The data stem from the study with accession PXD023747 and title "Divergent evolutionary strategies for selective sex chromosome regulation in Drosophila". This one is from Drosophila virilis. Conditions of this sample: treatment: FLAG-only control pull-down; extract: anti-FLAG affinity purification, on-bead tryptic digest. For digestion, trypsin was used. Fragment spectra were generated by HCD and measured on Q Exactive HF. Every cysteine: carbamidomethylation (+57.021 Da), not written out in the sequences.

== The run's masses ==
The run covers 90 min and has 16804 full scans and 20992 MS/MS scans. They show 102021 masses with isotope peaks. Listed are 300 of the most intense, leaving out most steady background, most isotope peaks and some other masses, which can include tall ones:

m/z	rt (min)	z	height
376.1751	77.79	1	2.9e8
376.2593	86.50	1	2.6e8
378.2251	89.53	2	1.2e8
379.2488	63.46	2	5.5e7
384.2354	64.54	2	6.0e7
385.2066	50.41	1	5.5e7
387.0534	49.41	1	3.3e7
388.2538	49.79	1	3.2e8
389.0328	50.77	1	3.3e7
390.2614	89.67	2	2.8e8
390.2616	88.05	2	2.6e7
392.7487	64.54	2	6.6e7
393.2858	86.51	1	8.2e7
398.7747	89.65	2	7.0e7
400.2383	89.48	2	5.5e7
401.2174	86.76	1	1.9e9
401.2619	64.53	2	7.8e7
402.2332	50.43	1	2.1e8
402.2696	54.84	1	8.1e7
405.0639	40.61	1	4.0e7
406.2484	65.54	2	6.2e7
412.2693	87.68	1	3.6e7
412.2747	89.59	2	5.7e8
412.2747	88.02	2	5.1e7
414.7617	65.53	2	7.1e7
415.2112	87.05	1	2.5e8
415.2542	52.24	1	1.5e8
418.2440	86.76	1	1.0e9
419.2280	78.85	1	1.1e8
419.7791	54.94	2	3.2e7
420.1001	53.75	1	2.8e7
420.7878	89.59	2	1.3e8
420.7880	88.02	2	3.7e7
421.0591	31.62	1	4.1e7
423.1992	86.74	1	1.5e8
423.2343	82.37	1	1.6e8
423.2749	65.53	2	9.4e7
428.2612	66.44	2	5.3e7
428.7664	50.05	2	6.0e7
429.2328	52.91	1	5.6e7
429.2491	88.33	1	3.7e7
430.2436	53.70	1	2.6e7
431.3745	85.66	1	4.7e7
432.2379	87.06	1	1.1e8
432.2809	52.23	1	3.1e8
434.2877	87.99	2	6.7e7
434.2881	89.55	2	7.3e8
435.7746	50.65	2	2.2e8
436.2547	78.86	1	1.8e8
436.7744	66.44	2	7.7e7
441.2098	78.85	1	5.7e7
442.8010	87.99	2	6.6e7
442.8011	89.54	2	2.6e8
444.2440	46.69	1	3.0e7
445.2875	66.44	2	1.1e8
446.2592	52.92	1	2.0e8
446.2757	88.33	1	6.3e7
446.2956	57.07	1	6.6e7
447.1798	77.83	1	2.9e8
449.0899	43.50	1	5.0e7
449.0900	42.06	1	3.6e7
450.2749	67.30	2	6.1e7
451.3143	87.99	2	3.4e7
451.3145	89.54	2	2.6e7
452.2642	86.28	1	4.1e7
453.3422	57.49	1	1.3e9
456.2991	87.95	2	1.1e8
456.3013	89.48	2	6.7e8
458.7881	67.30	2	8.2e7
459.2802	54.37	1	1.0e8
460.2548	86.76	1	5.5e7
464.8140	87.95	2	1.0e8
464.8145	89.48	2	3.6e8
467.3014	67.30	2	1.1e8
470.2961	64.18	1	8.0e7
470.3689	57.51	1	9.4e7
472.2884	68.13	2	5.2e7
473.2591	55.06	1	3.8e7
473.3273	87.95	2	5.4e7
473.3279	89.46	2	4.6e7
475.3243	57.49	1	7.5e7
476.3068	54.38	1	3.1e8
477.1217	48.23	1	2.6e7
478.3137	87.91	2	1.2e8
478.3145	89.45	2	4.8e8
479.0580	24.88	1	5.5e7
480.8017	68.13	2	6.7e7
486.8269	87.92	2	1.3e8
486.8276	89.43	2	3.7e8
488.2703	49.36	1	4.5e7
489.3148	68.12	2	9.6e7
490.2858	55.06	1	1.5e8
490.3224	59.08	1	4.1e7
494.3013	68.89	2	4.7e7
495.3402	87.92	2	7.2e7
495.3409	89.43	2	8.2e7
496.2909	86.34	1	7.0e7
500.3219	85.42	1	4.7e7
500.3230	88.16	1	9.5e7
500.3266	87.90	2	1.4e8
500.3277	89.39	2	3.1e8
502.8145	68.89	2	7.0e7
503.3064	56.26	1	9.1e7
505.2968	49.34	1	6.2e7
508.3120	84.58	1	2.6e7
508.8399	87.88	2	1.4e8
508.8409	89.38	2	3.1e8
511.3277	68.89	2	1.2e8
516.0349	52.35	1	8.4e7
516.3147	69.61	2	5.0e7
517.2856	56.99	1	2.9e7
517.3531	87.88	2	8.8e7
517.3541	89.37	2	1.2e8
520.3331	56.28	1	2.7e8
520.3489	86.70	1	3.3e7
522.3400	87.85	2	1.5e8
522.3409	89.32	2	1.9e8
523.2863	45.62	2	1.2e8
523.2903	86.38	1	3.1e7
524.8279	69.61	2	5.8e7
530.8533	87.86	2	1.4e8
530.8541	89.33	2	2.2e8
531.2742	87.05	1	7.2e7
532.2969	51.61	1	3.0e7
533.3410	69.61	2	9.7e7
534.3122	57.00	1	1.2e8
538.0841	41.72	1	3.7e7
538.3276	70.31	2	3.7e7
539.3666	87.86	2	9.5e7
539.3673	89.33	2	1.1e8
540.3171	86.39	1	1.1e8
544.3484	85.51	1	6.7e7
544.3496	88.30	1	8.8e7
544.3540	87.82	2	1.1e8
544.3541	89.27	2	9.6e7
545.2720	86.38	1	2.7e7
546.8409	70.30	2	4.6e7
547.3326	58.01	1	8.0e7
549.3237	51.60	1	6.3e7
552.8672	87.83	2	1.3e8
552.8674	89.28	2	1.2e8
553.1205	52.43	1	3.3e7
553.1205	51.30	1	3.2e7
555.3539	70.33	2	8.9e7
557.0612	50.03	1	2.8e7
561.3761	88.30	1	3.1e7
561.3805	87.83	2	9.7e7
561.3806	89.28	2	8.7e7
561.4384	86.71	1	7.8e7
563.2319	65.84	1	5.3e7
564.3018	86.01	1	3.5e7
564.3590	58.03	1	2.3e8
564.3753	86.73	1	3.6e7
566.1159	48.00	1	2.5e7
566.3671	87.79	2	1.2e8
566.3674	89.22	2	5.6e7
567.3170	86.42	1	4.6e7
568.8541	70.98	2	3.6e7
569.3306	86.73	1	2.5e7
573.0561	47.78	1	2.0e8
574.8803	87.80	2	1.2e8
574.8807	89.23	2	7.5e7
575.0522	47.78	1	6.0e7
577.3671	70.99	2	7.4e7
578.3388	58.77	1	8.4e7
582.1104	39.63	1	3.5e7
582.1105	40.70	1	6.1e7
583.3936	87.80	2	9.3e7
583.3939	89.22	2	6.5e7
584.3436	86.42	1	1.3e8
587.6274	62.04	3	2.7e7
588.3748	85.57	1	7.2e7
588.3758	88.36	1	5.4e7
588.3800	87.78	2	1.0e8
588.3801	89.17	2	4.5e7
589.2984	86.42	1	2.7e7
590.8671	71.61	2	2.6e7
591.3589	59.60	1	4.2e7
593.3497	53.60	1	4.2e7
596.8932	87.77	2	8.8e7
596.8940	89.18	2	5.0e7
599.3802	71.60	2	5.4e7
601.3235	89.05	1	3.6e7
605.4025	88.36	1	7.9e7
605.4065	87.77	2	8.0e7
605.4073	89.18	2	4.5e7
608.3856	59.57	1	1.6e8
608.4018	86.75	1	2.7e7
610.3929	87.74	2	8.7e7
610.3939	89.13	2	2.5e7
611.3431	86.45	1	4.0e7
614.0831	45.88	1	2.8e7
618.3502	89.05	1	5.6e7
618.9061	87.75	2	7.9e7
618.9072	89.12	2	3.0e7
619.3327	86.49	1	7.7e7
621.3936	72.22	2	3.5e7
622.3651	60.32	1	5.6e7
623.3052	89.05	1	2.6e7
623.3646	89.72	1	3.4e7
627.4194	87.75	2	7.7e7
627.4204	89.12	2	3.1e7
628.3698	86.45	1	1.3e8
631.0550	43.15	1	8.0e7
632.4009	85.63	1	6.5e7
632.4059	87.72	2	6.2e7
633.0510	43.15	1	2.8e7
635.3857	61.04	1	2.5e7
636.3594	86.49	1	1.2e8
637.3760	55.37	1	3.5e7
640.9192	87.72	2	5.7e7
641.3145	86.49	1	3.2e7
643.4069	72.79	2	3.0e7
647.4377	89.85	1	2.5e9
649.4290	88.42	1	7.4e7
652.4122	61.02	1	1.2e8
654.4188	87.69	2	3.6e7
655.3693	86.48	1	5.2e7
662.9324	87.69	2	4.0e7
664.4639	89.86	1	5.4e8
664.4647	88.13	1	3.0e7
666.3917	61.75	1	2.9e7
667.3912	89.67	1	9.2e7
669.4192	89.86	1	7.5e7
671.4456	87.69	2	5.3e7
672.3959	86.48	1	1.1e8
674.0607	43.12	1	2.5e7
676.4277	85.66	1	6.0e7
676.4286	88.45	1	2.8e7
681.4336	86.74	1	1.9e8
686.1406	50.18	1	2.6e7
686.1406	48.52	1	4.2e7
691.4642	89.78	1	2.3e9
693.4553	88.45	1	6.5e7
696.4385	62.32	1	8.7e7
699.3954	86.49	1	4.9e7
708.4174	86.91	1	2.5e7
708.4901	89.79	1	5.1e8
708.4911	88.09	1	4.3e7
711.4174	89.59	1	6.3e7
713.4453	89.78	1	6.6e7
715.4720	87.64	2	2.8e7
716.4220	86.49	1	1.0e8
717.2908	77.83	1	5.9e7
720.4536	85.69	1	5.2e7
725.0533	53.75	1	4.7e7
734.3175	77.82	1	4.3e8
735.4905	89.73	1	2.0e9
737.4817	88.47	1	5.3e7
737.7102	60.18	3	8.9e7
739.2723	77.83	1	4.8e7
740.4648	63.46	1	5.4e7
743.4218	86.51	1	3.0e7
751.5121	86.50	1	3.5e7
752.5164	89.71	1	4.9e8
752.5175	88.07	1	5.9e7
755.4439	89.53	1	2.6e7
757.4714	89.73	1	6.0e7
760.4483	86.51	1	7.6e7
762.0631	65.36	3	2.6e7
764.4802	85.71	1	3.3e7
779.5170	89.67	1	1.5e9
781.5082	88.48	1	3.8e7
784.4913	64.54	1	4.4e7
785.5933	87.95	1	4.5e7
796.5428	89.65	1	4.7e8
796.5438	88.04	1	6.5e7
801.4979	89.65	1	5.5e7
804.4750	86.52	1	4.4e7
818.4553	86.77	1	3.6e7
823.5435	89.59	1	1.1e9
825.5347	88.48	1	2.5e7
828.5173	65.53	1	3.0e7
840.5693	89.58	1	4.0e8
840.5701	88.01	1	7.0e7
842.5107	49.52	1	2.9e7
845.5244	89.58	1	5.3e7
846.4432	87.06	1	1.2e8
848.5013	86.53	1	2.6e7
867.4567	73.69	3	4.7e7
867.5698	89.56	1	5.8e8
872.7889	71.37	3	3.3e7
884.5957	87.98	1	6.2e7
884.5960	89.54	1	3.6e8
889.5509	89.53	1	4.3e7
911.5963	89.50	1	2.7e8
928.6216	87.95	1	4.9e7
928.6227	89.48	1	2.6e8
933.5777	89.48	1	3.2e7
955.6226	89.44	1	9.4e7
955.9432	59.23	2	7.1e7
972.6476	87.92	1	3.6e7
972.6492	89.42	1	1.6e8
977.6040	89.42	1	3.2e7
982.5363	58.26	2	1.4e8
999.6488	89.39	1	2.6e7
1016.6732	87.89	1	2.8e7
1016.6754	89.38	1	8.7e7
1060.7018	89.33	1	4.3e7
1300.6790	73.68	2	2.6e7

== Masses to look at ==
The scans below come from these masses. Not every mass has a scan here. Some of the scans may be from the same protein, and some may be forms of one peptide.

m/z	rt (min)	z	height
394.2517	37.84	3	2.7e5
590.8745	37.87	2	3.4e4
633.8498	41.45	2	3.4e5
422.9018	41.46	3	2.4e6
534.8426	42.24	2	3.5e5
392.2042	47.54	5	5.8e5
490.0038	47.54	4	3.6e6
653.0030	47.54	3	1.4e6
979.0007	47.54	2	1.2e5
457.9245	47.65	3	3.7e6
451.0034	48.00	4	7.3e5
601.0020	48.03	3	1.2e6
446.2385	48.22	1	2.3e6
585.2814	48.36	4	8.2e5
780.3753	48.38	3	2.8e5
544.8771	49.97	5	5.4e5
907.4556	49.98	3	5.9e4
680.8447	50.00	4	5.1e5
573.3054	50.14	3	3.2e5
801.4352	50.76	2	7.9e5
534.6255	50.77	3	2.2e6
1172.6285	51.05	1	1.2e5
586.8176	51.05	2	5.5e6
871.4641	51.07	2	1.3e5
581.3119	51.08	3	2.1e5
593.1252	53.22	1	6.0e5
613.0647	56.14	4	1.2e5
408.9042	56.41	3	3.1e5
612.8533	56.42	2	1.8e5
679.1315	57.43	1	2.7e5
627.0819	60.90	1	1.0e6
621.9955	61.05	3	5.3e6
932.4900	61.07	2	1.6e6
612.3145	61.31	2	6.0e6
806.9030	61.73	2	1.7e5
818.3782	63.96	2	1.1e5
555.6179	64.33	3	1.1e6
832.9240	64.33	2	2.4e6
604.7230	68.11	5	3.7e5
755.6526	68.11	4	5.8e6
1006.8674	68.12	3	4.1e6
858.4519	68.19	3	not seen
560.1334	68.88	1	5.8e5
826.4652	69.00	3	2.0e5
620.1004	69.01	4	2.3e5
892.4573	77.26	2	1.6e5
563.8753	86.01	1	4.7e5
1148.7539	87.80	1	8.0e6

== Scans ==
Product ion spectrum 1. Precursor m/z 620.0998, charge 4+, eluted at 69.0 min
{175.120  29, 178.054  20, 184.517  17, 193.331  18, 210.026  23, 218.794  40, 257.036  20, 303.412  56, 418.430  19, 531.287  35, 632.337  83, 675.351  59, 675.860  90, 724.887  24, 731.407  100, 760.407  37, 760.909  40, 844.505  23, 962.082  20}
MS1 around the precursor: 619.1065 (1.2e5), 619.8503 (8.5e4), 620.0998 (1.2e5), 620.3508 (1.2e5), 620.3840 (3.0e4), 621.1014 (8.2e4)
Putative peptide: LALKHSLVGAEDDVALIVTDLQR picked at isotope +1, probability 90%
Peak labels: 175.120 -> y1, 531.287 -> y4, 632.337 -> y5, 731.407 -> y6, 844.505 -> y7, 675.351 -> b13²⁺, 724.887 -> b14²⁺, 760.407 -> b15²⁺, 760.909 -> b15²⁺ 13C

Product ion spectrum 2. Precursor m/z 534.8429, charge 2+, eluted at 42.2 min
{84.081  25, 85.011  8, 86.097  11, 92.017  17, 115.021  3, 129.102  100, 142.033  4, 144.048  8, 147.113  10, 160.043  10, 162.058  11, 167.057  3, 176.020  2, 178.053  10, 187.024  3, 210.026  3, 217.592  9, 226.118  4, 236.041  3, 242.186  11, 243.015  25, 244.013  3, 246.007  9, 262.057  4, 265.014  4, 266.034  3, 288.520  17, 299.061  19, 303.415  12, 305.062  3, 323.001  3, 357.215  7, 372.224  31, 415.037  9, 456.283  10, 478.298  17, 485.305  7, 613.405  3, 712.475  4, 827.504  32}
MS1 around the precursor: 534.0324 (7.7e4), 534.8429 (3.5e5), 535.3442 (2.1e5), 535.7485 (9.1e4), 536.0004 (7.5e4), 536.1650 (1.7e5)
Putative peptide: LKDVKLPQK, probability 99%
Peak labels: 147.113 -> y1, 372.224 -> y3, 485.305 -> y4, 613.405 -> y5, 712.475 -> y6, 827.504 -> y7, 478.298 -> y8²⁺, 242.186 -> b2, 357.215 -> b3, 456.283 -> b4, 129.102 -> y1-H2O, 84.081 -> immonium K-NH3, 86.097 -> immonium L/I

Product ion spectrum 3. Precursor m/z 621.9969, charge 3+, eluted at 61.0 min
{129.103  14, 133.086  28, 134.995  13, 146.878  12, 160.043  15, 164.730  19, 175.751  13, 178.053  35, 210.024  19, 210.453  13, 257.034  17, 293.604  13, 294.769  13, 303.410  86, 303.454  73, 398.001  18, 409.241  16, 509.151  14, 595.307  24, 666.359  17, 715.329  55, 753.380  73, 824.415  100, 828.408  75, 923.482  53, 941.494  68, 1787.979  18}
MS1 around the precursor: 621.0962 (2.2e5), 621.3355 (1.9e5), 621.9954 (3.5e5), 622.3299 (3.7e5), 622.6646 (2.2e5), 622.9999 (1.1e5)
Putative peptide: AKAEAEDILVASAADYVK, probability 90%
Peak labels: 409.241 -> y3, 595.307 -> y5, 753.380 -> y7, 824.415 -> y8, 923.482 -> y9, 715.329 -> b7, 828.408 -> b8, 941.494 -> b9, 129.103 -> y1-H2O

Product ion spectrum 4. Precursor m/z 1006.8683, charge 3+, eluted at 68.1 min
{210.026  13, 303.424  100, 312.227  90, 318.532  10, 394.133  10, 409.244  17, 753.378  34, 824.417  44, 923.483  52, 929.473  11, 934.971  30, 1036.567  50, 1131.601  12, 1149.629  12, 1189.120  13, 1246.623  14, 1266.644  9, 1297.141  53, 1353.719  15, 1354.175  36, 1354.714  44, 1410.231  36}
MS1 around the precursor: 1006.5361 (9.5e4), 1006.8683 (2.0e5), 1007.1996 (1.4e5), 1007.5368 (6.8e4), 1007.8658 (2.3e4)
Putative peptide: VVLLTDDAGNRAKAEAEDILVASAADYVK picked at isotope +1, probability 90%
Peak labels: 409.244 -> y3, 753.378 -> y7, 824.417 -> y8, 923.483 -> y9, 1036.567 -> y10, 1131.601 -> y22²⁺, 1189.120 -> y23²⁺, 1246.623 -> y24²⁺, 1297.141 -> y25²⁺, 1410.231 -> y27²⁺, 312.227 -> b3, 934.971 -> b18²⁺

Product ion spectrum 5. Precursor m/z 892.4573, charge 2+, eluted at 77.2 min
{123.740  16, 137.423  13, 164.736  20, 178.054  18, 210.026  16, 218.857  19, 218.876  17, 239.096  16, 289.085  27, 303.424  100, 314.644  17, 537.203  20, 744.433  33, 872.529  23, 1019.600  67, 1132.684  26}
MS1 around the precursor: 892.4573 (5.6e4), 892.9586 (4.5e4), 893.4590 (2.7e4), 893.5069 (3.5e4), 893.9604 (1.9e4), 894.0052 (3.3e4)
Putative peptide: (+42.01)-MDTFDIFKQLTAGVR, probability 90%
Peak labels: 744.433 -> y7, 872.529 -> y8, 1019.600 -> y9, 1132.684 -> y10, 289.085 -> b2, 537.203 -> b4

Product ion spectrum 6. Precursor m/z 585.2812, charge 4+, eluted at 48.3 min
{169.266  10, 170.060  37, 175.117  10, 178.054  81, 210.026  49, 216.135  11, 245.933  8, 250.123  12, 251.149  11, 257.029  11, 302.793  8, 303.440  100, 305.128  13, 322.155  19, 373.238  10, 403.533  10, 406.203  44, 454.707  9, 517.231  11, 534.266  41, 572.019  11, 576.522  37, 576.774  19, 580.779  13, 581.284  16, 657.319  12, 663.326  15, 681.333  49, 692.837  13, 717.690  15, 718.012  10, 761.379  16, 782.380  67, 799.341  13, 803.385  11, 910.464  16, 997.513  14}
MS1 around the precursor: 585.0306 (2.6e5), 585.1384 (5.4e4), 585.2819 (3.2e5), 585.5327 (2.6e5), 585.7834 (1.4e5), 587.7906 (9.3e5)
Putative peptide: WYDTHLHTSQASKTFQSSGR picked at isotope +1, probability 99%
Peak labels: 175.117 -> y1, 406.203 -> y4, 534.266 -> y5, 681.333 -> y6, 782.380 -> y7, 910.464 -> y8, 997.513 -> y9, 692.837 -> y13²⁺, 761.379 -> y14²⁺, 663.326 -> y18³⁺, 717.690 -> y19³⁺, 517.231 -> y5-NH3, 322.155 -> a2, 580.779 -> precursor-NH3⁴⁺, 216.135 -> int. SK, 251.149 -> int. HL

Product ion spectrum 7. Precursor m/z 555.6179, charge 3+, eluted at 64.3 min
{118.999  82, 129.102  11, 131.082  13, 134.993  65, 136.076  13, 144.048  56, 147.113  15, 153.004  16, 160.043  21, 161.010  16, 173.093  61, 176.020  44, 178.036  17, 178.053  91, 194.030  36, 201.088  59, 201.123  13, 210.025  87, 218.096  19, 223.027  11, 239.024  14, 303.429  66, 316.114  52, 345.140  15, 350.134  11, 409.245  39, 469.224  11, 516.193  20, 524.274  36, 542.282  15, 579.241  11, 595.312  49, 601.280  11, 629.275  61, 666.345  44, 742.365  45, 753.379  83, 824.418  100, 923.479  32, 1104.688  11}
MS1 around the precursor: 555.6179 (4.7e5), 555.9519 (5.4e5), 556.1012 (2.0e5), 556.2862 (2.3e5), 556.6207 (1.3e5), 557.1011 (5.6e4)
Against scan 3, this peptide measures about 199.14 Da lighter. Shared peaks include that scan's y3, y5, y7, y8 and y9. Moved by the same mass: that scan's b7 to 516.193 (b5 here), b8 to 629.275 (b6 here), b9 to 742.365 (b7 here).
Putative peptide: AEAEDILVASAADYVK, probability 99%
Peak labels: 147.113 -> y1, 409.245 -> y3, 524.274 -> y4, 595.312 -> y5, 666.345 -> y6, 753.379 -> y7, 824.418 -> y8, 923.479 -> y9, 201.088 -> b2, 516.193 -> b5, 629.275 -> b6, 742.365 -> b7, 129.102 -> y1-H2O, 173.093 -> a2, 601.280 -> a6, 316.114 -> int. AED, 345.140 -> int. SAAD, 350.134 -> int. ADY, 136.076 -> immonium Y

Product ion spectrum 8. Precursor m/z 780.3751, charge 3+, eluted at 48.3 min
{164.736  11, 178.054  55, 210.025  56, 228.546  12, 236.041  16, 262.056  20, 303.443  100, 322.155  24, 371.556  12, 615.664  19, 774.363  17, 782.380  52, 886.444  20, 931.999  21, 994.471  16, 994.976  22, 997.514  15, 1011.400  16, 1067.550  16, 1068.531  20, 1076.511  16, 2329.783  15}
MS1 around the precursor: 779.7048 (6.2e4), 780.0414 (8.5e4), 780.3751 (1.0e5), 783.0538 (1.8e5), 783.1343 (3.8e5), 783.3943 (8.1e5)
Putative peptide: WYDTHLHTSQASKTFQSSGR picked at isotope +2, probability 90%
Peak labels: 782.380 -> y7, 997.514 -> y9, 1068.531 -> y10, 886.444 -> y16²⁺, 994.471 -> y18²⁺, 322.155 -> a2, 994.976 -> y18²⁺ 13C

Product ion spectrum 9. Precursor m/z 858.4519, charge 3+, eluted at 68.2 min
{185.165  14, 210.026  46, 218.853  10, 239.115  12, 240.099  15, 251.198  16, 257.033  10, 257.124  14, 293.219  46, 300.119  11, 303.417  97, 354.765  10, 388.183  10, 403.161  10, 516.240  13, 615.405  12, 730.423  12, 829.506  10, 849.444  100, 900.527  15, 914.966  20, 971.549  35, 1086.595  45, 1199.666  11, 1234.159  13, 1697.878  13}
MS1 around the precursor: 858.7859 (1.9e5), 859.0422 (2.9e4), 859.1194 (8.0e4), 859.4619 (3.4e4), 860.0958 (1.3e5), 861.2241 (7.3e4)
Putative peptide: LVQQYLMPSDAQIDAAVDQLAKR, probability 90%
Peak labels: 615.405 -> y5, 730.423 -> y6, 829.506 -> y7, 900.527 -> y8, 971.549 -> y9, 1086.595 -> y10, 1199.666 -> y11, 1697.878 -> y16, 849.444 -> y16²⁺, 914.966 -> y17²⁺, 185.165 -> a2, 257.124 -> int. QQ, 300.119 -> int. PSD

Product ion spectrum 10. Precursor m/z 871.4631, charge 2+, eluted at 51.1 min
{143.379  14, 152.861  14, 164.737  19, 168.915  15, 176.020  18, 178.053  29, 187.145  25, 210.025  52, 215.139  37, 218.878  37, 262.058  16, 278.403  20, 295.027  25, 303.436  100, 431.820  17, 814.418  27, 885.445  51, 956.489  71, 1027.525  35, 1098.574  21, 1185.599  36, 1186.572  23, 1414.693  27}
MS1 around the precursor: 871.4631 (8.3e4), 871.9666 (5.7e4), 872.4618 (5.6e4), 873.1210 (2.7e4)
Putative peptide: TIITQSAAAAASQQQPR, probability 99%
Peak labels: 814.418 -> y7, 885.445 -> y8, 956.489 -> y9, 1027.525 -> y10, 1098.574 -> y11, 1185.599 -> y12, 1414.693 -> y14, 215.139 -> b2, 187.145 -> a2

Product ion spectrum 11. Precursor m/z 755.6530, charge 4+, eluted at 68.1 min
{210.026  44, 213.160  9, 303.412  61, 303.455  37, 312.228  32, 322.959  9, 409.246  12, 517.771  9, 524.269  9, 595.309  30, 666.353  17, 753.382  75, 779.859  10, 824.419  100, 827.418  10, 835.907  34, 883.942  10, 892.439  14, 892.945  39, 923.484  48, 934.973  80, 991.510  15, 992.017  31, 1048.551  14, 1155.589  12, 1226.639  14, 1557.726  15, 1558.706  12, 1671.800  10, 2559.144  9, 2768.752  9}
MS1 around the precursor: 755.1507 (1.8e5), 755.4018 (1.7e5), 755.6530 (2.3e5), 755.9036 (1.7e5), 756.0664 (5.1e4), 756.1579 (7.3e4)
Putative peptide: VVLLTDDAGNRAKAEAEDILVASAADYVK picked at isotope +2, probability 90%
Peak labels: 409.246 -> y3, 524.269 -> y4, 595.309 -> y5, 666.353 -> y6, 753.382 -> y7, 824.419 -> y8, 923.484 -> y9, 312.228 -> b3, 934.973 -> b18²⁺, 991.510 -> b19²⁺, 213.160 -> int. VL, 992.017 -> b19²⁺ 13C

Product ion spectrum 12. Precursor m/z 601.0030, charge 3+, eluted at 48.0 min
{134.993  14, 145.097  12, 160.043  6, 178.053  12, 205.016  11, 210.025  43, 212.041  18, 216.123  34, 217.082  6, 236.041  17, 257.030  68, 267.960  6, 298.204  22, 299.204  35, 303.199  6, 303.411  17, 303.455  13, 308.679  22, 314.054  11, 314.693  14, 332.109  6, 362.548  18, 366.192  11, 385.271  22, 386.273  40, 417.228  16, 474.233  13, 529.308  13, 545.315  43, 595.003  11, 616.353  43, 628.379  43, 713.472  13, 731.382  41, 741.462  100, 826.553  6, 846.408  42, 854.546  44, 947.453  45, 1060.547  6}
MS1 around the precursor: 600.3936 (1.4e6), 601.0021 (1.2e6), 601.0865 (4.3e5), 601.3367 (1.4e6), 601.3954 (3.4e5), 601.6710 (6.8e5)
Putative peptide: TATRVVLLTDDAGNRAK, probability 99%
Peak labels: 545.315 -> y5, 616.353 -> y6, 308.679 -> y6²⁺, 731.382 -> y7, 366.192 -> y7²⁺, 846.408 -> y8, 947.453 -> y9, 474.233 -> y9²⁺, 1060.547 -> y10, 529.308 -> b5, 628.379 -> b6, 314.693 -> b6²⁺, 741.462 -> b7, 854.546 -> b8, 145.097 -> a2, 713.472 -> a7, 826.553 -> a8, 595.003 -> precursor-H2O³⁺, 217.082 -> int. TD, 332.109 -> int. TDD

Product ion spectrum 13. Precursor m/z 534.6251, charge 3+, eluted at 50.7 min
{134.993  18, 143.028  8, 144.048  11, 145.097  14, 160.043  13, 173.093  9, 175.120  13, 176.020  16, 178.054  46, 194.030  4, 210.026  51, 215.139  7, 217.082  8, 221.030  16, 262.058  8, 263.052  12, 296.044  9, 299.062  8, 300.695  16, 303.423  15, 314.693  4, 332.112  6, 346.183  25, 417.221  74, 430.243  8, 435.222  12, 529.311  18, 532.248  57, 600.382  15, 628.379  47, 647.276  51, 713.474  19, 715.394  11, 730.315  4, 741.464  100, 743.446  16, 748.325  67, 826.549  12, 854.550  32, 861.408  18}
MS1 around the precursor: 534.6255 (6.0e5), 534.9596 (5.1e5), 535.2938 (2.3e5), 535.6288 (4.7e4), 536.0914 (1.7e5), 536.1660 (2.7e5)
Relative to scan 12, the neutral mass is about 199.13 Da lighter. Recurring here: scan 12's b5, b6, b6²⁺, b7 and b8. Shifted by that mass: scan 12's y5 to 346.183 (y3 here), y6 to 417.221 (y4 here), y7 to 532.248 (y5 here), y8 to 647.276 (y6 here), y9 to 748.325 (y7 here).
Putative peptide: TATRVVLLTDDAGNR, probability 99%
Peak labels: 175.120 -> y1, 346.183 -> y3, 417.221 -> y4, 532.248 -> y5, 647.276 -> y6, 748.325 -> y7, 861.408 -> y8, 715.394 -> y13²⁺, 173.093 -> b2, 430.243 -> b4, 529.311 -> b5, 628.379 -> b6, 314.693 -> b6²⁺, 741.464 -> b7, 854.550 -> b8, 730.315 -> y7-H2O, 145.097 -> a2, 600.382 -> a6, 713.474 -> a7, 826.549 -> a8, 215.139 -> int. LT, 217.082 -> int. TD, 332.112 -> int. TDD

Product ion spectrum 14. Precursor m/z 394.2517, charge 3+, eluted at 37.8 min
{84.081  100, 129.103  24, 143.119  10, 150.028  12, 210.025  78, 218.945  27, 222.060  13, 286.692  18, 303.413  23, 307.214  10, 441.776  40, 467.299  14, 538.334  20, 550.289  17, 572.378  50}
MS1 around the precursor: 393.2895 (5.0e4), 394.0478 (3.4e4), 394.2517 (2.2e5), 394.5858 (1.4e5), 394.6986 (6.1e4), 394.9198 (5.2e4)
Putative peptide: KAVPAAAPKVTK, probability 90%
Peak labels: 572.378 -> y5, 286.692 -> y5²⁺, 441.776 -> y9²⁺, 467.299 -> b5, 538.334 -> b6, 129.103 -> y1-H2O, 84.081 -> immonium K-NH3

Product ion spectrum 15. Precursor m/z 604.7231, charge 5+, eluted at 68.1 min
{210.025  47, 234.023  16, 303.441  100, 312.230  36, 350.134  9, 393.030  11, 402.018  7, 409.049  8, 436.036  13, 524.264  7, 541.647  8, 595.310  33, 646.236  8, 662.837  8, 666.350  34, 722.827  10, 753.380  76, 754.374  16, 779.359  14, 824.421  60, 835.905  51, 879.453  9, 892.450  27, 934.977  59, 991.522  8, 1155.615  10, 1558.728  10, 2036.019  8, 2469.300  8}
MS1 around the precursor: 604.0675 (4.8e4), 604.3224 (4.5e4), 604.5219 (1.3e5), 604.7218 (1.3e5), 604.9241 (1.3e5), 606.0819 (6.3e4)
Putative peptide: VVLLTDDAGNRAKAEAEDILVASAADYVK picked at isotope +2, probability 90%
Peak labels: 595.310 -> y5, 666.350 -> y6, 753.380 -> y7, 824.421 -> y8, 312.230 -> b3, 934.977 -> b18²⁺, 991.522 -> b19²⁺, 350.134 -> int. ADY

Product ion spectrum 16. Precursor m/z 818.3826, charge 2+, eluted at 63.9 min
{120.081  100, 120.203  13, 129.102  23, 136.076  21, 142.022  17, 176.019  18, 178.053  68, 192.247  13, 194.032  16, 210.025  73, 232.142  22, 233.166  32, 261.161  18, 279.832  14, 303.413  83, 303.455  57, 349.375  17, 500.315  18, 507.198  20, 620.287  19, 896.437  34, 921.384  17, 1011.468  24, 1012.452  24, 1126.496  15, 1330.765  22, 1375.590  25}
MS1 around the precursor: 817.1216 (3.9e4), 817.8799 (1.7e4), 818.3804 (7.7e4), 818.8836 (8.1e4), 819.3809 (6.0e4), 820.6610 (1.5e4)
Putative peptide: FLNSYDYLLCDGR, probability 90%
Peak labels: 232.142 -> y2, 507.198 -> y4, 620.287 -> y5, 896.437 -> y7, 1011.468 -> y8, 1375.590 -> y11, 261.161 -> b2, 233.166 -> a2, 120.081 -> immonium F, 136.076 -> immonium Y

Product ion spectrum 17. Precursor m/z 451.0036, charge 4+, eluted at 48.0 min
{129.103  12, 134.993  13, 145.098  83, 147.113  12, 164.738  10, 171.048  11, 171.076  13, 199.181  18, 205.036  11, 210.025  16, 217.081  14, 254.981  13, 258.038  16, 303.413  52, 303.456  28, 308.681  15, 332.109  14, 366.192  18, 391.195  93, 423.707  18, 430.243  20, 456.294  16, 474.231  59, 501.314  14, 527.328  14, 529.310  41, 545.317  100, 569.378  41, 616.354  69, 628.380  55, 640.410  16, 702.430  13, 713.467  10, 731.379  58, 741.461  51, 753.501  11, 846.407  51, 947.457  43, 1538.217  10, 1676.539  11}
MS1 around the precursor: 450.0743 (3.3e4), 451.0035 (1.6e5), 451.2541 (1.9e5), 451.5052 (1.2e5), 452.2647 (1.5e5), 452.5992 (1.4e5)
Same neutral mass as scan 12, at another charge and at about the same time. The peaks in common include that scan's y5, y6, y6²⁺, y7, y7²⁺, y8, y9 and y9²⁺.
Putative peptide: TATRVVLLTDDAGNRAK, probability 99%
Peak labels: 147.113 -> y1, 545.317 -> y5, 616.354 -> y6, 308.681 -> y6²⁺, 731.379 -> y7, 366.192 -> y7²⁺, 846.407 -> y8, 423.707 -> y8²⁺, 947.457 -> y9, 474.231 -> y9²⁺, 430.243 -> b4, 529.310 -> b5, 628.380 -> b6, 741.461 -> b7, 129.103 -> y1-H2O, 145.098 -> a2, 501.314 -> a5, 713.467 -> a7, 217.081 -> int. TD, 332.109 -> int. TDD, 456.294 -> int. TRVV

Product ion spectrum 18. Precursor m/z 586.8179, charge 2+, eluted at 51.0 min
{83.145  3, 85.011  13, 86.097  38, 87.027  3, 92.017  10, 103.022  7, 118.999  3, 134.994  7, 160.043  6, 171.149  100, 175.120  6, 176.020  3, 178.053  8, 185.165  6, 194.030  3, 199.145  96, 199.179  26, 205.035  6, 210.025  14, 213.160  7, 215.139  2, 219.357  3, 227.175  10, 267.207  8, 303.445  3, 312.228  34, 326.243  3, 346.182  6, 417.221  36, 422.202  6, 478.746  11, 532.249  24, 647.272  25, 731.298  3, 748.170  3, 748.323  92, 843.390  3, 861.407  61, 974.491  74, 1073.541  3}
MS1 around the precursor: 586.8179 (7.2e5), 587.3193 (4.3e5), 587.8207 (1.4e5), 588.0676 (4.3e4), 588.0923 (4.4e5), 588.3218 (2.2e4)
Against scan 13, this peptide measures about 429.23 Da lighter. Recurring here: that scan's y1, y3, y4, y5, y6, y7 and y8. Moved by the same mass: scan 13's b6 to 199.145 (b2 here), b7 to 312.228 (b3 here).
Putative peptide: VVLLTDDAGNR, probability 99%
Peak labels: 175.120 -> y1, 346.182 -> y3, 417.221 -> y4, 532.249 -> y5, 647.272 -> y6, 748.323 -> y7, 861.407 -> y8, 974.491 -> y9, 199.145 -> b2, 312.228 -> b3, 731.298 -> y7-NH3, 843.390 -> y8-H2O, 422.202 -> y8-H2O²⁺, 478.746 -> y9-H2O²⁺, 171.149 -> a2, 185.165 -> int. VL-CO, 199.179 -> int. LL-CO, 213.160 -> int. VL, 215.139 -> int. LT, 227.175 -> int. LL, 326.243 -> int. VLL, 86.097 -> immonium L/I

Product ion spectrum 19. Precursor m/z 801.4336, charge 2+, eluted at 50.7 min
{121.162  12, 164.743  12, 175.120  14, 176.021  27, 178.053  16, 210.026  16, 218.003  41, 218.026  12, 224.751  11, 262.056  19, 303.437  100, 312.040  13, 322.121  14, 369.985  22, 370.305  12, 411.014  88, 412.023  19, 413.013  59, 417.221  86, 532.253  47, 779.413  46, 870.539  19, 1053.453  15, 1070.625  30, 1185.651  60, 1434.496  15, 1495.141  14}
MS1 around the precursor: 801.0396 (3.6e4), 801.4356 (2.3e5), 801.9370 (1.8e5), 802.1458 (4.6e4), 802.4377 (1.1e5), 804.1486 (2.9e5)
The same neutral mass as scan 13, at another charge and at about the same time. Shared peaks include that scan's y1, y4 and y5.
Putative peptide: TATRVVLLTDDAGNR, probability 60%
Peak labels: 175.120 -> y1, 417.221 -> y4, 532.253 -> y5, 1070.625 -> b10, 1185.651 -> b11

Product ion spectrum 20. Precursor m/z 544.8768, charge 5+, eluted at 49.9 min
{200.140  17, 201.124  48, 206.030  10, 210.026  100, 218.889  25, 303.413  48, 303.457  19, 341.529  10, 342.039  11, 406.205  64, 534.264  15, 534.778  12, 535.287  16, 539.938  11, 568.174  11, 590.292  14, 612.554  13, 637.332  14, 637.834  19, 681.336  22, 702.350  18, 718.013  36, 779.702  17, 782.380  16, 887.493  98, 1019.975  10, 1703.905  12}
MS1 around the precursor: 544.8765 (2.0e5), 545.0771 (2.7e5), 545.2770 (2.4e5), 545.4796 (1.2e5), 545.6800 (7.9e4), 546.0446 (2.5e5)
Putative peptide: LAAKWYDTHLHTSQASKTFQSSGR, probability 90%
Peak labels: 406.205 -> y4, 534.264 -> y5, 681.336 -> y6, 782.380 -> y7, 534.778 -> y10²⁺, 779.702 -> y20³⁺, 590.292 -> y11-NH3²⁺

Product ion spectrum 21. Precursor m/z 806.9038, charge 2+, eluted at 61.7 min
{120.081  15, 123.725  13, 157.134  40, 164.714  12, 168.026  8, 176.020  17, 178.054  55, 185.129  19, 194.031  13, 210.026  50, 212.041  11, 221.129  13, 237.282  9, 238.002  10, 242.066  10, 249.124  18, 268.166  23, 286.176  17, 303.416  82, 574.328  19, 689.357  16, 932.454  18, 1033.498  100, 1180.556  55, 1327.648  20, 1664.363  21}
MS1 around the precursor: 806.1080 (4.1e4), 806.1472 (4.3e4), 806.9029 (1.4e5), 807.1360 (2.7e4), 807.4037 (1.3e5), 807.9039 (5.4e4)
Putative peptide: AITFFTQDDTANLR, probability 99%
Peak labels: 574.328 -> y5, 689.357 -> y6, 932.454 -> y8, 1033.498 -> y9, 1180.556 -> y10, 1327.648 -> y11, 185.129 -> b2, 286.176 -> b3, 268.166 -> b3-H2O, 157.134 -> a2, 221.129 -> int. TF-CO, 249.124 -> int. TF, 120.081 -> immonium F

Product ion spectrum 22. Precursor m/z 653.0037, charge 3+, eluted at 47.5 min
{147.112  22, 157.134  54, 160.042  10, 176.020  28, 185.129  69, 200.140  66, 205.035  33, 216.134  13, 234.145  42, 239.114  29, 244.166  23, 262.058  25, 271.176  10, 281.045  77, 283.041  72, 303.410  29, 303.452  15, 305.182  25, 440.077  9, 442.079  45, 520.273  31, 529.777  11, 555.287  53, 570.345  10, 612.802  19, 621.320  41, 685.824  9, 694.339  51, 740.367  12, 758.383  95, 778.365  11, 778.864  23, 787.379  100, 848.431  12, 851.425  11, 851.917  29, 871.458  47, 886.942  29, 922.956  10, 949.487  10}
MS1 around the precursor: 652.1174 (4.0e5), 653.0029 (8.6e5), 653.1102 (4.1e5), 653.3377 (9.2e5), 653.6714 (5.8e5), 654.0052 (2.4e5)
Putative peptide: LAAKWYDTHLHTSQASK, probability 99%
Peak labels: 147.112 -> y1, 234.145 -> y2, 305.182 -> y3, 520.273 -> y5, 621.320 -> y6, 758.383 -> y7, 871.458 -> y8, 555.287 -> y10²⁺, 612.802 -> y11²⁺, 694.339 -> y12²⁺, 787.379 -> y13²⁺, 851.425 -> y14²⁺, 886.942 -> y15²⁺, 185.129 -> b2, 570.345 -> b5, 848.431 -> b7, 949.487 -> b8, 216.134 -> y2-H2O, 740.367 -> y7-H2O, 685.824 -> y12-NH3²⁺, 778.365 -> y13-H2O²⁺, 778.864 -> y13-NH3²⁺, 157.134 -> a2, 200.140 -> int. AK, 239.114 -> int. TH, 271.176 -> int. AAK

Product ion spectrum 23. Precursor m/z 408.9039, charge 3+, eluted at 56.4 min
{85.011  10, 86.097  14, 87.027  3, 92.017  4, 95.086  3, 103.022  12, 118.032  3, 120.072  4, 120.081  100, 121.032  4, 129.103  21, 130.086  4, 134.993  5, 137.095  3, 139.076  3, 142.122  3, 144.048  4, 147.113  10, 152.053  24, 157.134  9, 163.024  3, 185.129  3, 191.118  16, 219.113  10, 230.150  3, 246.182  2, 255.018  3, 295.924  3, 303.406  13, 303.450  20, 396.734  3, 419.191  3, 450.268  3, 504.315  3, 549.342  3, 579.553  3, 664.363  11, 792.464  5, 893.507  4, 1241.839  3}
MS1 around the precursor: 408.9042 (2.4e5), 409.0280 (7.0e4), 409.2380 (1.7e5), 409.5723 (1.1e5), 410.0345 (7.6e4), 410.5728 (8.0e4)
Putative peptide: FALTKDVGFVK, probability 99%
Peak labels: 147.113 -> y1, 246.182 -> y2, 450.268 -> y4, 549.342 -> y5, 664.363 -> y6, 792.464 -> y7, 396.734 -> y7²⁺, 893.507 -> y8, 219.113 -> b2, 129.103 -> y1-H2O, 130.086 -> y1-NH3, 191.118 -> a2, 157.134 -> int. AL-CO, 185.129 -> int. AL, 230.150 -> int. TK, 419.191 -> int. DVGF, 86.097 -> immonium L/I, 120.081 -> immonium F

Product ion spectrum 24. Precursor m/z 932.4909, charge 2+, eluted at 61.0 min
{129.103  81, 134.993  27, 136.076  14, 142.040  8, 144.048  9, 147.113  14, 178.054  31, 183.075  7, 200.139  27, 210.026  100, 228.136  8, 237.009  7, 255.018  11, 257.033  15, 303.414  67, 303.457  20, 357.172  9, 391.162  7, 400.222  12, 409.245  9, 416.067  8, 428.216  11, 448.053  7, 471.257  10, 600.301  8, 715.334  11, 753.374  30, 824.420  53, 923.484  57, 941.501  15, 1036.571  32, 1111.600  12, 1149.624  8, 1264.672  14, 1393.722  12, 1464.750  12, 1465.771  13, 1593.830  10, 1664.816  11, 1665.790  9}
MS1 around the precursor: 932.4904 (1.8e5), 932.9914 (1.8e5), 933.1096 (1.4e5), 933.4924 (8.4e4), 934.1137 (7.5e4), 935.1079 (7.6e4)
Same neutral mass as scan 3, at another charge and at about the same time. Recurring here: scan 3's b7, b9, y3, y7, y8 and y9.
Putative peptide: AKAEAEDILVASAADYVK, probability 99%
Peak labels: 147.113 -> y1, 409.245 -> y3, 753.374 -> y7, 824.420 -> y8, 923.484 -> y9, 1036.571 -> y10, 1264.672 -> y12, 1393.722 -> y13, 1464.750 -> y14, 1593.830 -> y15, 1664.816 -> y16, 200.139 -> b2, 400.222 -> b4, 471.257 -> b5, 600.301 -> b6, 715.334 -> b7, 941.501 -> b9, 1111.600 -> b11, 129.103 -> y1-H2O, 136.076 -> immonium Y

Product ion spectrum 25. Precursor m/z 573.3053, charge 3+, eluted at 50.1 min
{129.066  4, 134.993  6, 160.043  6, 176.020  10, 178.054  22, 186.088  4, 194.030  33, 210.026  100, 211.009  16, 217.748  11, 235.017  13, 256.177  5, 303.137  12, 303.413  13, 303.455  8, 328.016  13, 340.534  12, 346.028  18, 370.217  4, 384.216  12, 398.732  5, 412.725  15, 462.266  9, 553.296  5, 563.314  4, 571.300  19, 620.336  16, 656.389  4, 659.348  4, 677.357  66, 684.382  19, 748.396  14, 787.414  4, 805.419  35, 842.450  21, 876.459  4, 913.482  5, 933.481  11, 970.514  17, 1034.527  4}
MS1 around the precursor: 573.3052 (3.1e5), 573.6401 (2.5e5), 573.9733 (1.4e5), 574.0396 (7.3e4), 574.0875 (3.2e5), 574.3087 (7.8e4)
Putative peptide: RVPMSLTGAGAGGTTVSR, probability 99%
Peak labels: 462.266 -> y4, 563.314 -> y5, 620.336 -> y6, 677.357 -> y7, 748.396 -> y8, 805.419 -> y9, 876.459 -> y10, 933.481 -> y11, 1034.527 -> y12, 256.177 -> b2, 571.300 -> b5, 684.382 -> b6, 842.450 -> b8, 913.482 -> b9, 970.514 -> b10, 659.348 -> y7-H2O, 787.414 -> y9-H2O, 553.296 -> b5-H2O, 384.216 -> b7-H2O²⁺, 412.725 -> b8-H2O²⁺, 656.389 -> a6, 129.066 -> int. GA, 186.088 -> int. GAG

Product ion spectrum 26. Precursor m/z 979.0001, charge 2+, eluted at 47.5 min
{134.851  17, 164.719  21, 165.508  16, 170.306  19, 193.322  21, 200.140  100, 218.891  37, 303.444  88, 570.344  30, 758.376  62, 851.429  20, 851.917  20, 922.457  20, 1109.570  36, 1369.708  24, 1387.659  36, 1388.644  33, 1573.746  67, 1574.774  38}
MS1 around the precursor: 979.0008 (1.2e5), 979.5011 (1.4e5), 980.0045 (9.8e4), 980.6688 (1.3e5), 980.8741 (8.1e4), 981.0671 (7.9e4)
Same neutral mass as scan 22, at another charge and at about the same time. Shared peaks include scan 22's b5, y7 and y14²⁺.
Putative peptide: LAAKWYDTHLHTSQASK, probability 90%
Peak labels: 758.376 -> y7, 1109.570 -> y10, 1387.659 -> y12, 1573.746 -> y13, 851.429 -> y14²⁺, 922.457 -> y16²⁺, 570.344 -> b5

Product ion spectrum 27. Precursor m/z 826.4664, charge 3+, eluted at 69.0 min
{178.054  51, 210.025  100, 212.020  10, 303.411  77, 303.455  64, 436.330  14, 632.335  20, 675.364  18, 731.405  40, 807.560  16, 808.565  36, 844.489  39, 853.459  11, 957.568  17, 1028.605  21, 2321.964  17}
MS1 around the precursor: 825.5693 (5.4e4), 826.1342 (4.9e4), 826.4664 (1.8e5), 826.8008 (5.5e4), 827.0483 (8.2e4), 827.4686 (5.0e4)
Putative peptide: LALKHSLVGAEDDVALIVTDLQR picked at isotope +1, probability 90%
Peak labels: 632.335 -> y5, 731.405 -> y6, 844.489 -> y7, 957.568 -> y8, 1028.605 -> y9, 675.364 -> b13²⁺

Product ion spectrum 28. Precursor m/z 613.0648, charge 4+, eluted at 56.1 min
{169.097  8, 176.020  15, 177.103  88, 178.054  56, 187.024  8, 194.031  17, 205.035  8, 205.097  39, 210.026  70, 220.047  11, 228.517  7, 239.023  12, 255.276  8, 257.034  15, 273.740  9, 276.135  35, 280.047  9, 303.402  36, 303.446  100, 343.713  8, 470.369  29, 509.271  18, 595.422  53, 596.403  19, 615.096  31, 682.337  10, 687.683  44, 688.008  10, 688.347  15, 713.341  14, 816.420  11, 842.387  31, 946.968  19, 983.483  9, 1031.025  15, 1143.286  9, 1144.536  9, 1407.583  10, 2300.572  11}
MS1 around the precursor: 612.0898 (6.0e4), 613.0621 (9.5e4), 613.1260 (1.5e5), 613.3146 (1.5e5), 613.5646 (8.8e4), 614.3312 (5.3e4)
Putative peptide: GFALPAVEHQHQQQQQLSFGAK, probability 60%
Peak labels: 509.271 -> y5, 946.968 -> y16²⁺, 1031.025 -> y18²⁺, 687.683 -> y18³⁺, 205.097 -> b2, 276.135 -> b3, 713.341 -> b13-H2O²⁺, 177.103 -> a2

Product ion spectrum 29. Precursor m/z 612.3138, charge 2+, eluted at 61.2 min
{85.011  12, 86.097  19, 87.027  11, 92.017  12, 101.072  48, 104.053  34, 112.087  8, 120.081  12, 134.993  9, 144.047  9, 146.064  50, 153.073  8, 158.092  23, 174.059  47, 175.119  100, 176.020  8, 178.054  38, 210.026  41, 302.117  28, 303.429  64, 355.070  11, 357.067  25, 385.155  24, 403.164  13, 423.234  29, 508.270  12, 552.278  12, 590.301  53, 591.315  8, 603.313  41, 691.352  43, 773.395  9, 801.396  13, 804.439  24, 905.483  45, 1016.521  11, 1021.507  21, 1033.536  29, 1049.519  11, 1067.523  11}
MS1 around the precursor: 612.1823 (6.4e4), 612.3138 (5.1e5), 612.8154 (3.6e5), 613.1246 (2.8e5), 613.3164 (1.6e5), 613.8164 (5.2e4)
Putative peptide: (+42.01)-MQTLREFTR, probability 99%
Peak labels: 175.119 -> y1, 423.234 -> y3, 552.278 -> y4, 174.059 -> b1, 302.117 -> b2, 403.164 -> b3, 801.396 -> b6, 1049.519 -> b8, 158.092 -> y1-NH3, 691.352 -> y5-NH3, 804.439 -> y6-NH3, 905.483 -> y7-NH3, 1033.536 -> y8-NH3, 385.155 -> b3-H2O, 146.064 -> a1, 773.395 -> a6, 603.313 -> precursor-H2O²⁺, 86.097 -> immonium L/I, 101.072 -> immonium Q, 104.053 -> immonium M, 112.087 -> immonium R-NH3, 120.081 -> immonium F

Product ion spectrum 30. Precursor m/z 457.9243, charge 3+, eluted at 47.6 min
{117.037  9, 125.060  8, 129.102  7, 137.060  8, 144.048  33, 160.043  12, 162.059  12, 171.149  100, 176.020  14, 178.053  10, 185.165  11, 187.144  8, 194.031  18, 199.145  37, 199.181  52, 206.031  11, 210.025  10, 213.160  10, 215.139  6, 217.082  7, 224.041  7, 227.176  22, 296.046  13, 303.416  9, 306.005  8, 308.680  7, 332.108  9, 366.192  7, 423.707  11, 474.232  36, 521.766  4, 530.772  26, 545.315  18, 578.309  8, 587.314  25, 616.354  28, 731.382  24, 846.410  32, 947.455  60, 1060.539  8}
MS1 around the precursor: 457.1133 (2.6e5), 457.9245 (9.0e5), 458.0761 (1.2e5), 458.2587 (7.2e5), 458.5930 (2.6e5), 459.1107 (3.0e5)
Compared with scan 18, this peptide measures about 199.13 Da heavier. Shared peaks include scan 18's b2. Moved by the same mass: scan 18's y3 to 545.315 (y5 here), y4 to 616.354 (y6 here), y5 to 731.382 (y7 here), y6 to 846.410 (y8 here), y7 to 947.455 (y9 here).
Putative peptide: VVLLTDDAGNRAK, probability 99%
Peak labels: 545.315 -> y5, 616.354 -> y6, 308.680 -> y6²⁺, 731.382 -> y7, 366.192 -> y7²⁺, 846.410 -> y8, 423.707 -> y8²⁺, 947.455 -> y9, 474.232 -> y9²⁺, 1060.539 -> y10, 530.772 -> y10²⁺, 587.314 -> y11²⁺, 199.145 -> b2, 129.102 -> y1-H2O, 521.766 -> y10-H2O²⁺, 578.309 -> y11-H2O²⁺, 171.149 -> a2, 185.165 -> int. VL-CO, 187.144 -> int. LT-CO, 199.181 -> int. LL-CO, 213.160 -> int. VL, 215.139 -> int. LT, 217.082 -> int. TD, 227.176 -> int. LL, 332.108 -> int. TDD

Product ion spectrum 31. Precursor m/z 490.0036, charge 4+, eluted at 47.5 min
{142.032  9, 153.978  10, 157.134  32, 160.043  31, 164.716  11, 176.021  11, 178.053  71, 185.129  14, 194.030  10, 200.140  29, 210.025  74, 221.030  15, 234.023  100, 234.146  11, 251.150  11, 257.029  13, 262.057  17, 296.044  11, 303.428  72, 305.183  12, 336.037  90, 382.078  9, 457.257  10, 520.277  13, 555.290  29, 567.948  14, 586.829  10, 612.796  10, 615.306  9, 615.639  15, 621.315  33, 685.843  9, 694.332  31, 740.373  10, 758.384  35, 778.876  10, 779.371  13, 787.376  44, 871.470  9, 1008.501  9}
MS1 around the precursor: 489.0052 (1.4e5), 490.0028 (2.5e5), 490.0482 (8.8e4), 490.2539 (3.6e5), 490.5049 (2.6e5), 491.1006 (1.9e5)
The same neutral mass as scan 22, at another charge and at about the same time. Shared peaks include scan 22's y5, y6, y7, y8, y10²⁺, y11²⁺, y12²⁺ and y13²⁺.
Putative peptide: LAAKWYDTHLHTSQASK, probability 99%
Peak labels: 234.146 -> y2, 305.183 -> y3, 520.277 -> y5, 621.315 -> y6, 758.384 -> y7, 871.470 -> y8, 555.290 -> y10²⁺, 612.796 -> y11²⁺, 694.332 -> y12²⁺, 787.376 -> y13²⁺, 567.948 -> y14³⁺, 615.306 -> y16³⁺, 185.129 -> b2, 740.373 -> y7-H2O, 157.134 -> a2, 457.257 -> int. AAKW, 615.639 -> y16³⁺ 13C

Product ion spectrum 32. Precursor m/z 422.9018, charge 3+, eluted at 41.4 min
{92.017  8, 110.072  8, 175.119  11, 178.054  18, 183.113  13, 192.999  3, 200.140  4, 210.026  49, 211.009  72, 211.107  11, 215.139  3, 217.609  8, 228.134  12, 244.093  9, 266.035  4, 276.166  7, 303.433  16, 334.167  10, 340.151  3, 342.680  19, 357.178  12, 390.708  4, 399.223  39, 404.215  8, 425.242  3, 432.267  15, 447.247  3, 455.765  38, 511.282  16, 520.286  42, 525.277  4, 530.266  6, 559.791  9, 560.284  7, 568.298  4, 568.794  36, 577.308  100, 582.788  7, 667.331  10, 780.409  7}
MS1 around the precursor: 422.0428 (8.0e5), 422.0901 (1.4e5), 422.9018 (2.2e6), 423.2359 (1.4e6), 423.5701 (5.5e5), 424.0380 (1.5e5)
Putative peptide: LNEIIHDRTR, probability 99%
Peak labels: 175.119 -> y1, 276.166 -> y2, 432.267 -> y3, 342.680 -> y5²⁺, 399.223 -> y6²⁺, 455.765 -> y7²⁺, 520.286 -> y8²⁺, 577.308 -> y9²⁺, 228.134 -> b2, 357.178 -> b3, 530.266 -> y4-NH3, 667.331 -> y5-NH3, 334.167 -> y5-NH3²⁺, 780.409 -> y6-NH3, 390.708 -> y6-NH3²⁺, 447.247 -> y7-NH3²⁺, 511.282 -> y8-H2O²⁺, 568.298 -> y9-H2O²⁺, 568.794 -> y9-NH3²⁺, 211.107 -> b2-NH3, 340.151 -> b3-NH3, 200.140 -> a2, 244.093 -> int. NE, 110.072 -> immonium H

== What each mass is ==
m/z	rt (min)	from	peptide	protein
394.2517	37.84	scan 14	KAVPAAAPKVTK	Ribosomal L1 domain-containing protein CG13096 (B4M8W4)
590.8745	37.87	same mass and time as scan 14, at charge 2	KAVPAAAPKVTK	Ribosomal L1 domain-containing protein CG13096 (B4M8W4)
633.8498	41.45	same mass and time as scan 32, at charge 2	LNEIIHDRTR	Exosome complex exonuclease RRP44 (B4LXN5)
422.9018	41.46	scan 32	LNEIIHDRTR	Exosome complex exonuclease RRP44 (B4LXN5)
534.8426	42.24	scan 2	LKDVKLPQK	Ribosomal L1 domain-containing protein CG13096 (B4M8W4)
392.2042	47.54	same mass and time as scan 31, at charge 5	LAAKWYDTHLHTSQASK	Exosome complex exonuclease RRP44 (B4LXN5)
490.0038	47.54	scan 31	LAAKWYDTHLHTSQASK	Exosome complex exonuclease RRP44 (B4LXN5)
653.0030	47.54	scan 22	LAAKWYDTHLHTSQASK	Exosome complex exonuclease RRP44 (B4LXN5)
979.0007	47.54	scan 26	LAAKWYDTHLHTSQASK	Exosome complex exonuclease RRP44 (B4LXN5)
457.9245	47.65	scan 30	VVLLTDDAGNRAK	Exosome complex exonuclease RRP44 (B4LXN5)
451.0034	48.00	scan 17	TATRVVLLTDDAGNRAK	Exosome complex exonuclease RRP44 (B4LXN5)
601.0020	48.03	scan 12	TATRVVLLTDDAGNRAK	Exosome complex exonuclease RRP44 (B4LXN5)
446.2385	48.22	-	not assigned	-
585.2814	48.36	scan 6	WYDTHLHTSQASKTFQSSGR picked at isotope +1	Exosome complex exonuclease RRP44 (B4LXN5)
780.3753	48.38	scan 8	WYDTHLHTSQASKTFQSSGR picked at isotope +2	Exosome complex exonuclease RRP44 (B4LXN5)
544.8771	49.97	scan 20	LAAKWYDTHLHTSQASKTFQSSGR	Exosome complex exonuclease RRP44 (B4LXN5)
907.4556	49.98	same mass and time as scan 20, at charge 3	LAAKWYDTHLHTSQASKTFQSSGR	Exosome complex exonuclease RRP44 (B4LXN5)
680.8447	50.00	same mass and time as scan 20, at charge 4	LAAKWYDTHLHTSQASKTFQSSGR	Exosome complex exonuclease RRP44 (B4LXN5)
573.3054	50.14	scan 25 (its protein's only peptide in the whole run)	RVPMSLTGAGAGGTTVSR	Uncharacterized protein, isoform A (B4MC03) (rests on one peptide)
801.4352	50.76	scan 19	TATRVVLLTDDAGNR (uncertain)	Exosome complex exonuclease RRP44 (B4LXN5), if the peptide is right
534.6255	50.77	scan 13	TATRVVLLTDDAGNR	Exosome complex exonuclease RRP44 (B4LXN5)
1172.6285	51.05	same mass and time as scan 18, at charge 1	VVLLTDDAGNR	Exosome complex exonuclease RRP44 (B4LXN5)
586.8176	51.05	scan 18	VVLLTDDAGNR	Exosome complex exonuclease RRP44 (B4LXN5)
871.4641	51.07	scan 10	TIITQSAAAAASQQQPR	HDAg domain-containing protein (B4MBH4)
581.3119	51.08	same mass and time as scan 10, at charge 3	TIITQSAAAAASQQQPR	HDAg domain-containing protein (B4MBH4)
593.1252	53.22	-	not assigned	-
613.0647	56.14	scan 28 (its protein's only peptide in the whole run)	GFALPAVEHQHQQQQQLSFGAK (uncertain)	RRM domain-containing protein (B4MBA5), if the peptide is right (rests on one peptide)
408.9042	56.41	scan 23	FALTKDVGFVK	Ribosomal L1 domain-containing protein CG13096 (B4M8W4)
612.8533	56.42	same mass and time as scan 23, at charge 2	FALTKDVGFVK	Ribosomal L1 domain-containing protein CG13096 (B4M8W4)
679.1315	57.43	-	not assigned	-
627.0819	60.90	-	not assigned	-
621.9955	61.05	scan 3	AKAEAEDILVASAADYVK	Exosome complex exonuclease RRP44 (B4LXN5)
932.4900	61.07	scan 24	AKAEAEDILVASAADYVK	Exosome complex exonuclease RRP44 (B4LXN5)
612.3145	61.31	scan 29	(+42.01)-MQTLREFTR	Exosome complex exonuclease RRP44 (B4LXN5)
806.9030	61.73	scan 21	AITFFTQDDTANLR	Probable ATP-dependent RNA helicase DDX52 (B4LIG4)
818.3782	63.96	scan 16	FLNSYDYLLCDGR	Ribosomal L1 domain-containing protein CG13096 (B4M8W4)
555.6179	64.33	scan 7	AEAEDILVASAADYVK	Exosome complex exonuclease RRP44 (B4LXN5)
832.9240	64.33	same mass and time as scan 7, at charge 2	AEAEDILVASAADYVK	Exosome complex exonuclease RRP44 (B4LXN5)
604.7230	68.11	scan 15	VVLLTDDAGNRAKAEAEDILVASAADYVK picked at isotope +2	Exosome complex exonuclease RRP44 (B4LXN5)
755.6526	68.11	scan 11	VVLLTDDAGNRAKAEAEDILVASAADYVK picked at isotope +2	Exosome complex exonuclease RRP44 (B4LXN5)
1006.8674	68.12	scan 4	VVLLTDDAGNRAKAEAEDILVASAADYVK picked at isotope +1	Exosome complex exonuclease RRP44 (B4LXN5)
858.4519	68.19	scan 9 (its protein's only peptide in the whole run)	LVQQYLMPSDAQIDAAVDQLAKR	GJ17031 (rests on one peptide)
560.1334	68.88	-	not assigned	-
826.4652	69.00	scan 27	LALKHSLVGAEDDVALIVTDLQR picked at isotope +1	Ribosomal L1 domain-containing protein CG13096 (B4M8W4)
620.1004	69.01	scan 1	LALKHSLVGAEDDVALIVTDLQR picked at isotope +1	Ribosomal L1 domain-containing protein CG13096 (B4M8W4)
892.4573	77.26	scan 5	(+42.01)-MDTFDIFKQLTAGVR	Probable ATP-dependent RNA helicase DDX52 (B4LIG4)
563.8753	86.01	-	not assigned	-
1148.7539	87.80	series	probably a PEG-type polymer or detergent, in a series 44.026 Da apart in neutral mass	-

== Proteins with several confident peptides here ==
- Scans 1, 2, 14, 16, 23 and 27: 5 peptides of Ribosomal L1 domain-containing protein CG13096 (Dvir\GJ18198, B4M8W4). These scans cover residues 66-74, 98-109, 284-306, 353-365 and 507-517 of its 573 residues.
- Scans 3, 4, 6, 7, 8, 11, 12, 13, 15, 17, 18, 20, 22, 24, 26, 29, 30, 31 and 32: 12 peptides of Exosome complex exonuclease RRP44 (Dvir\GJ23805, B4LXN5). These scans cover residues 1-9, 107-116 and 149-205 of its 979 residues. Scan 19 may belong here too.
- Scans 5 and 21: 2 peptides of Probable ATP-dependent RNA helicase DDX52 (Dvir\GJ13954, B4LIG4). These scans cover residues 1-15 and 472-485 of its 605 residues.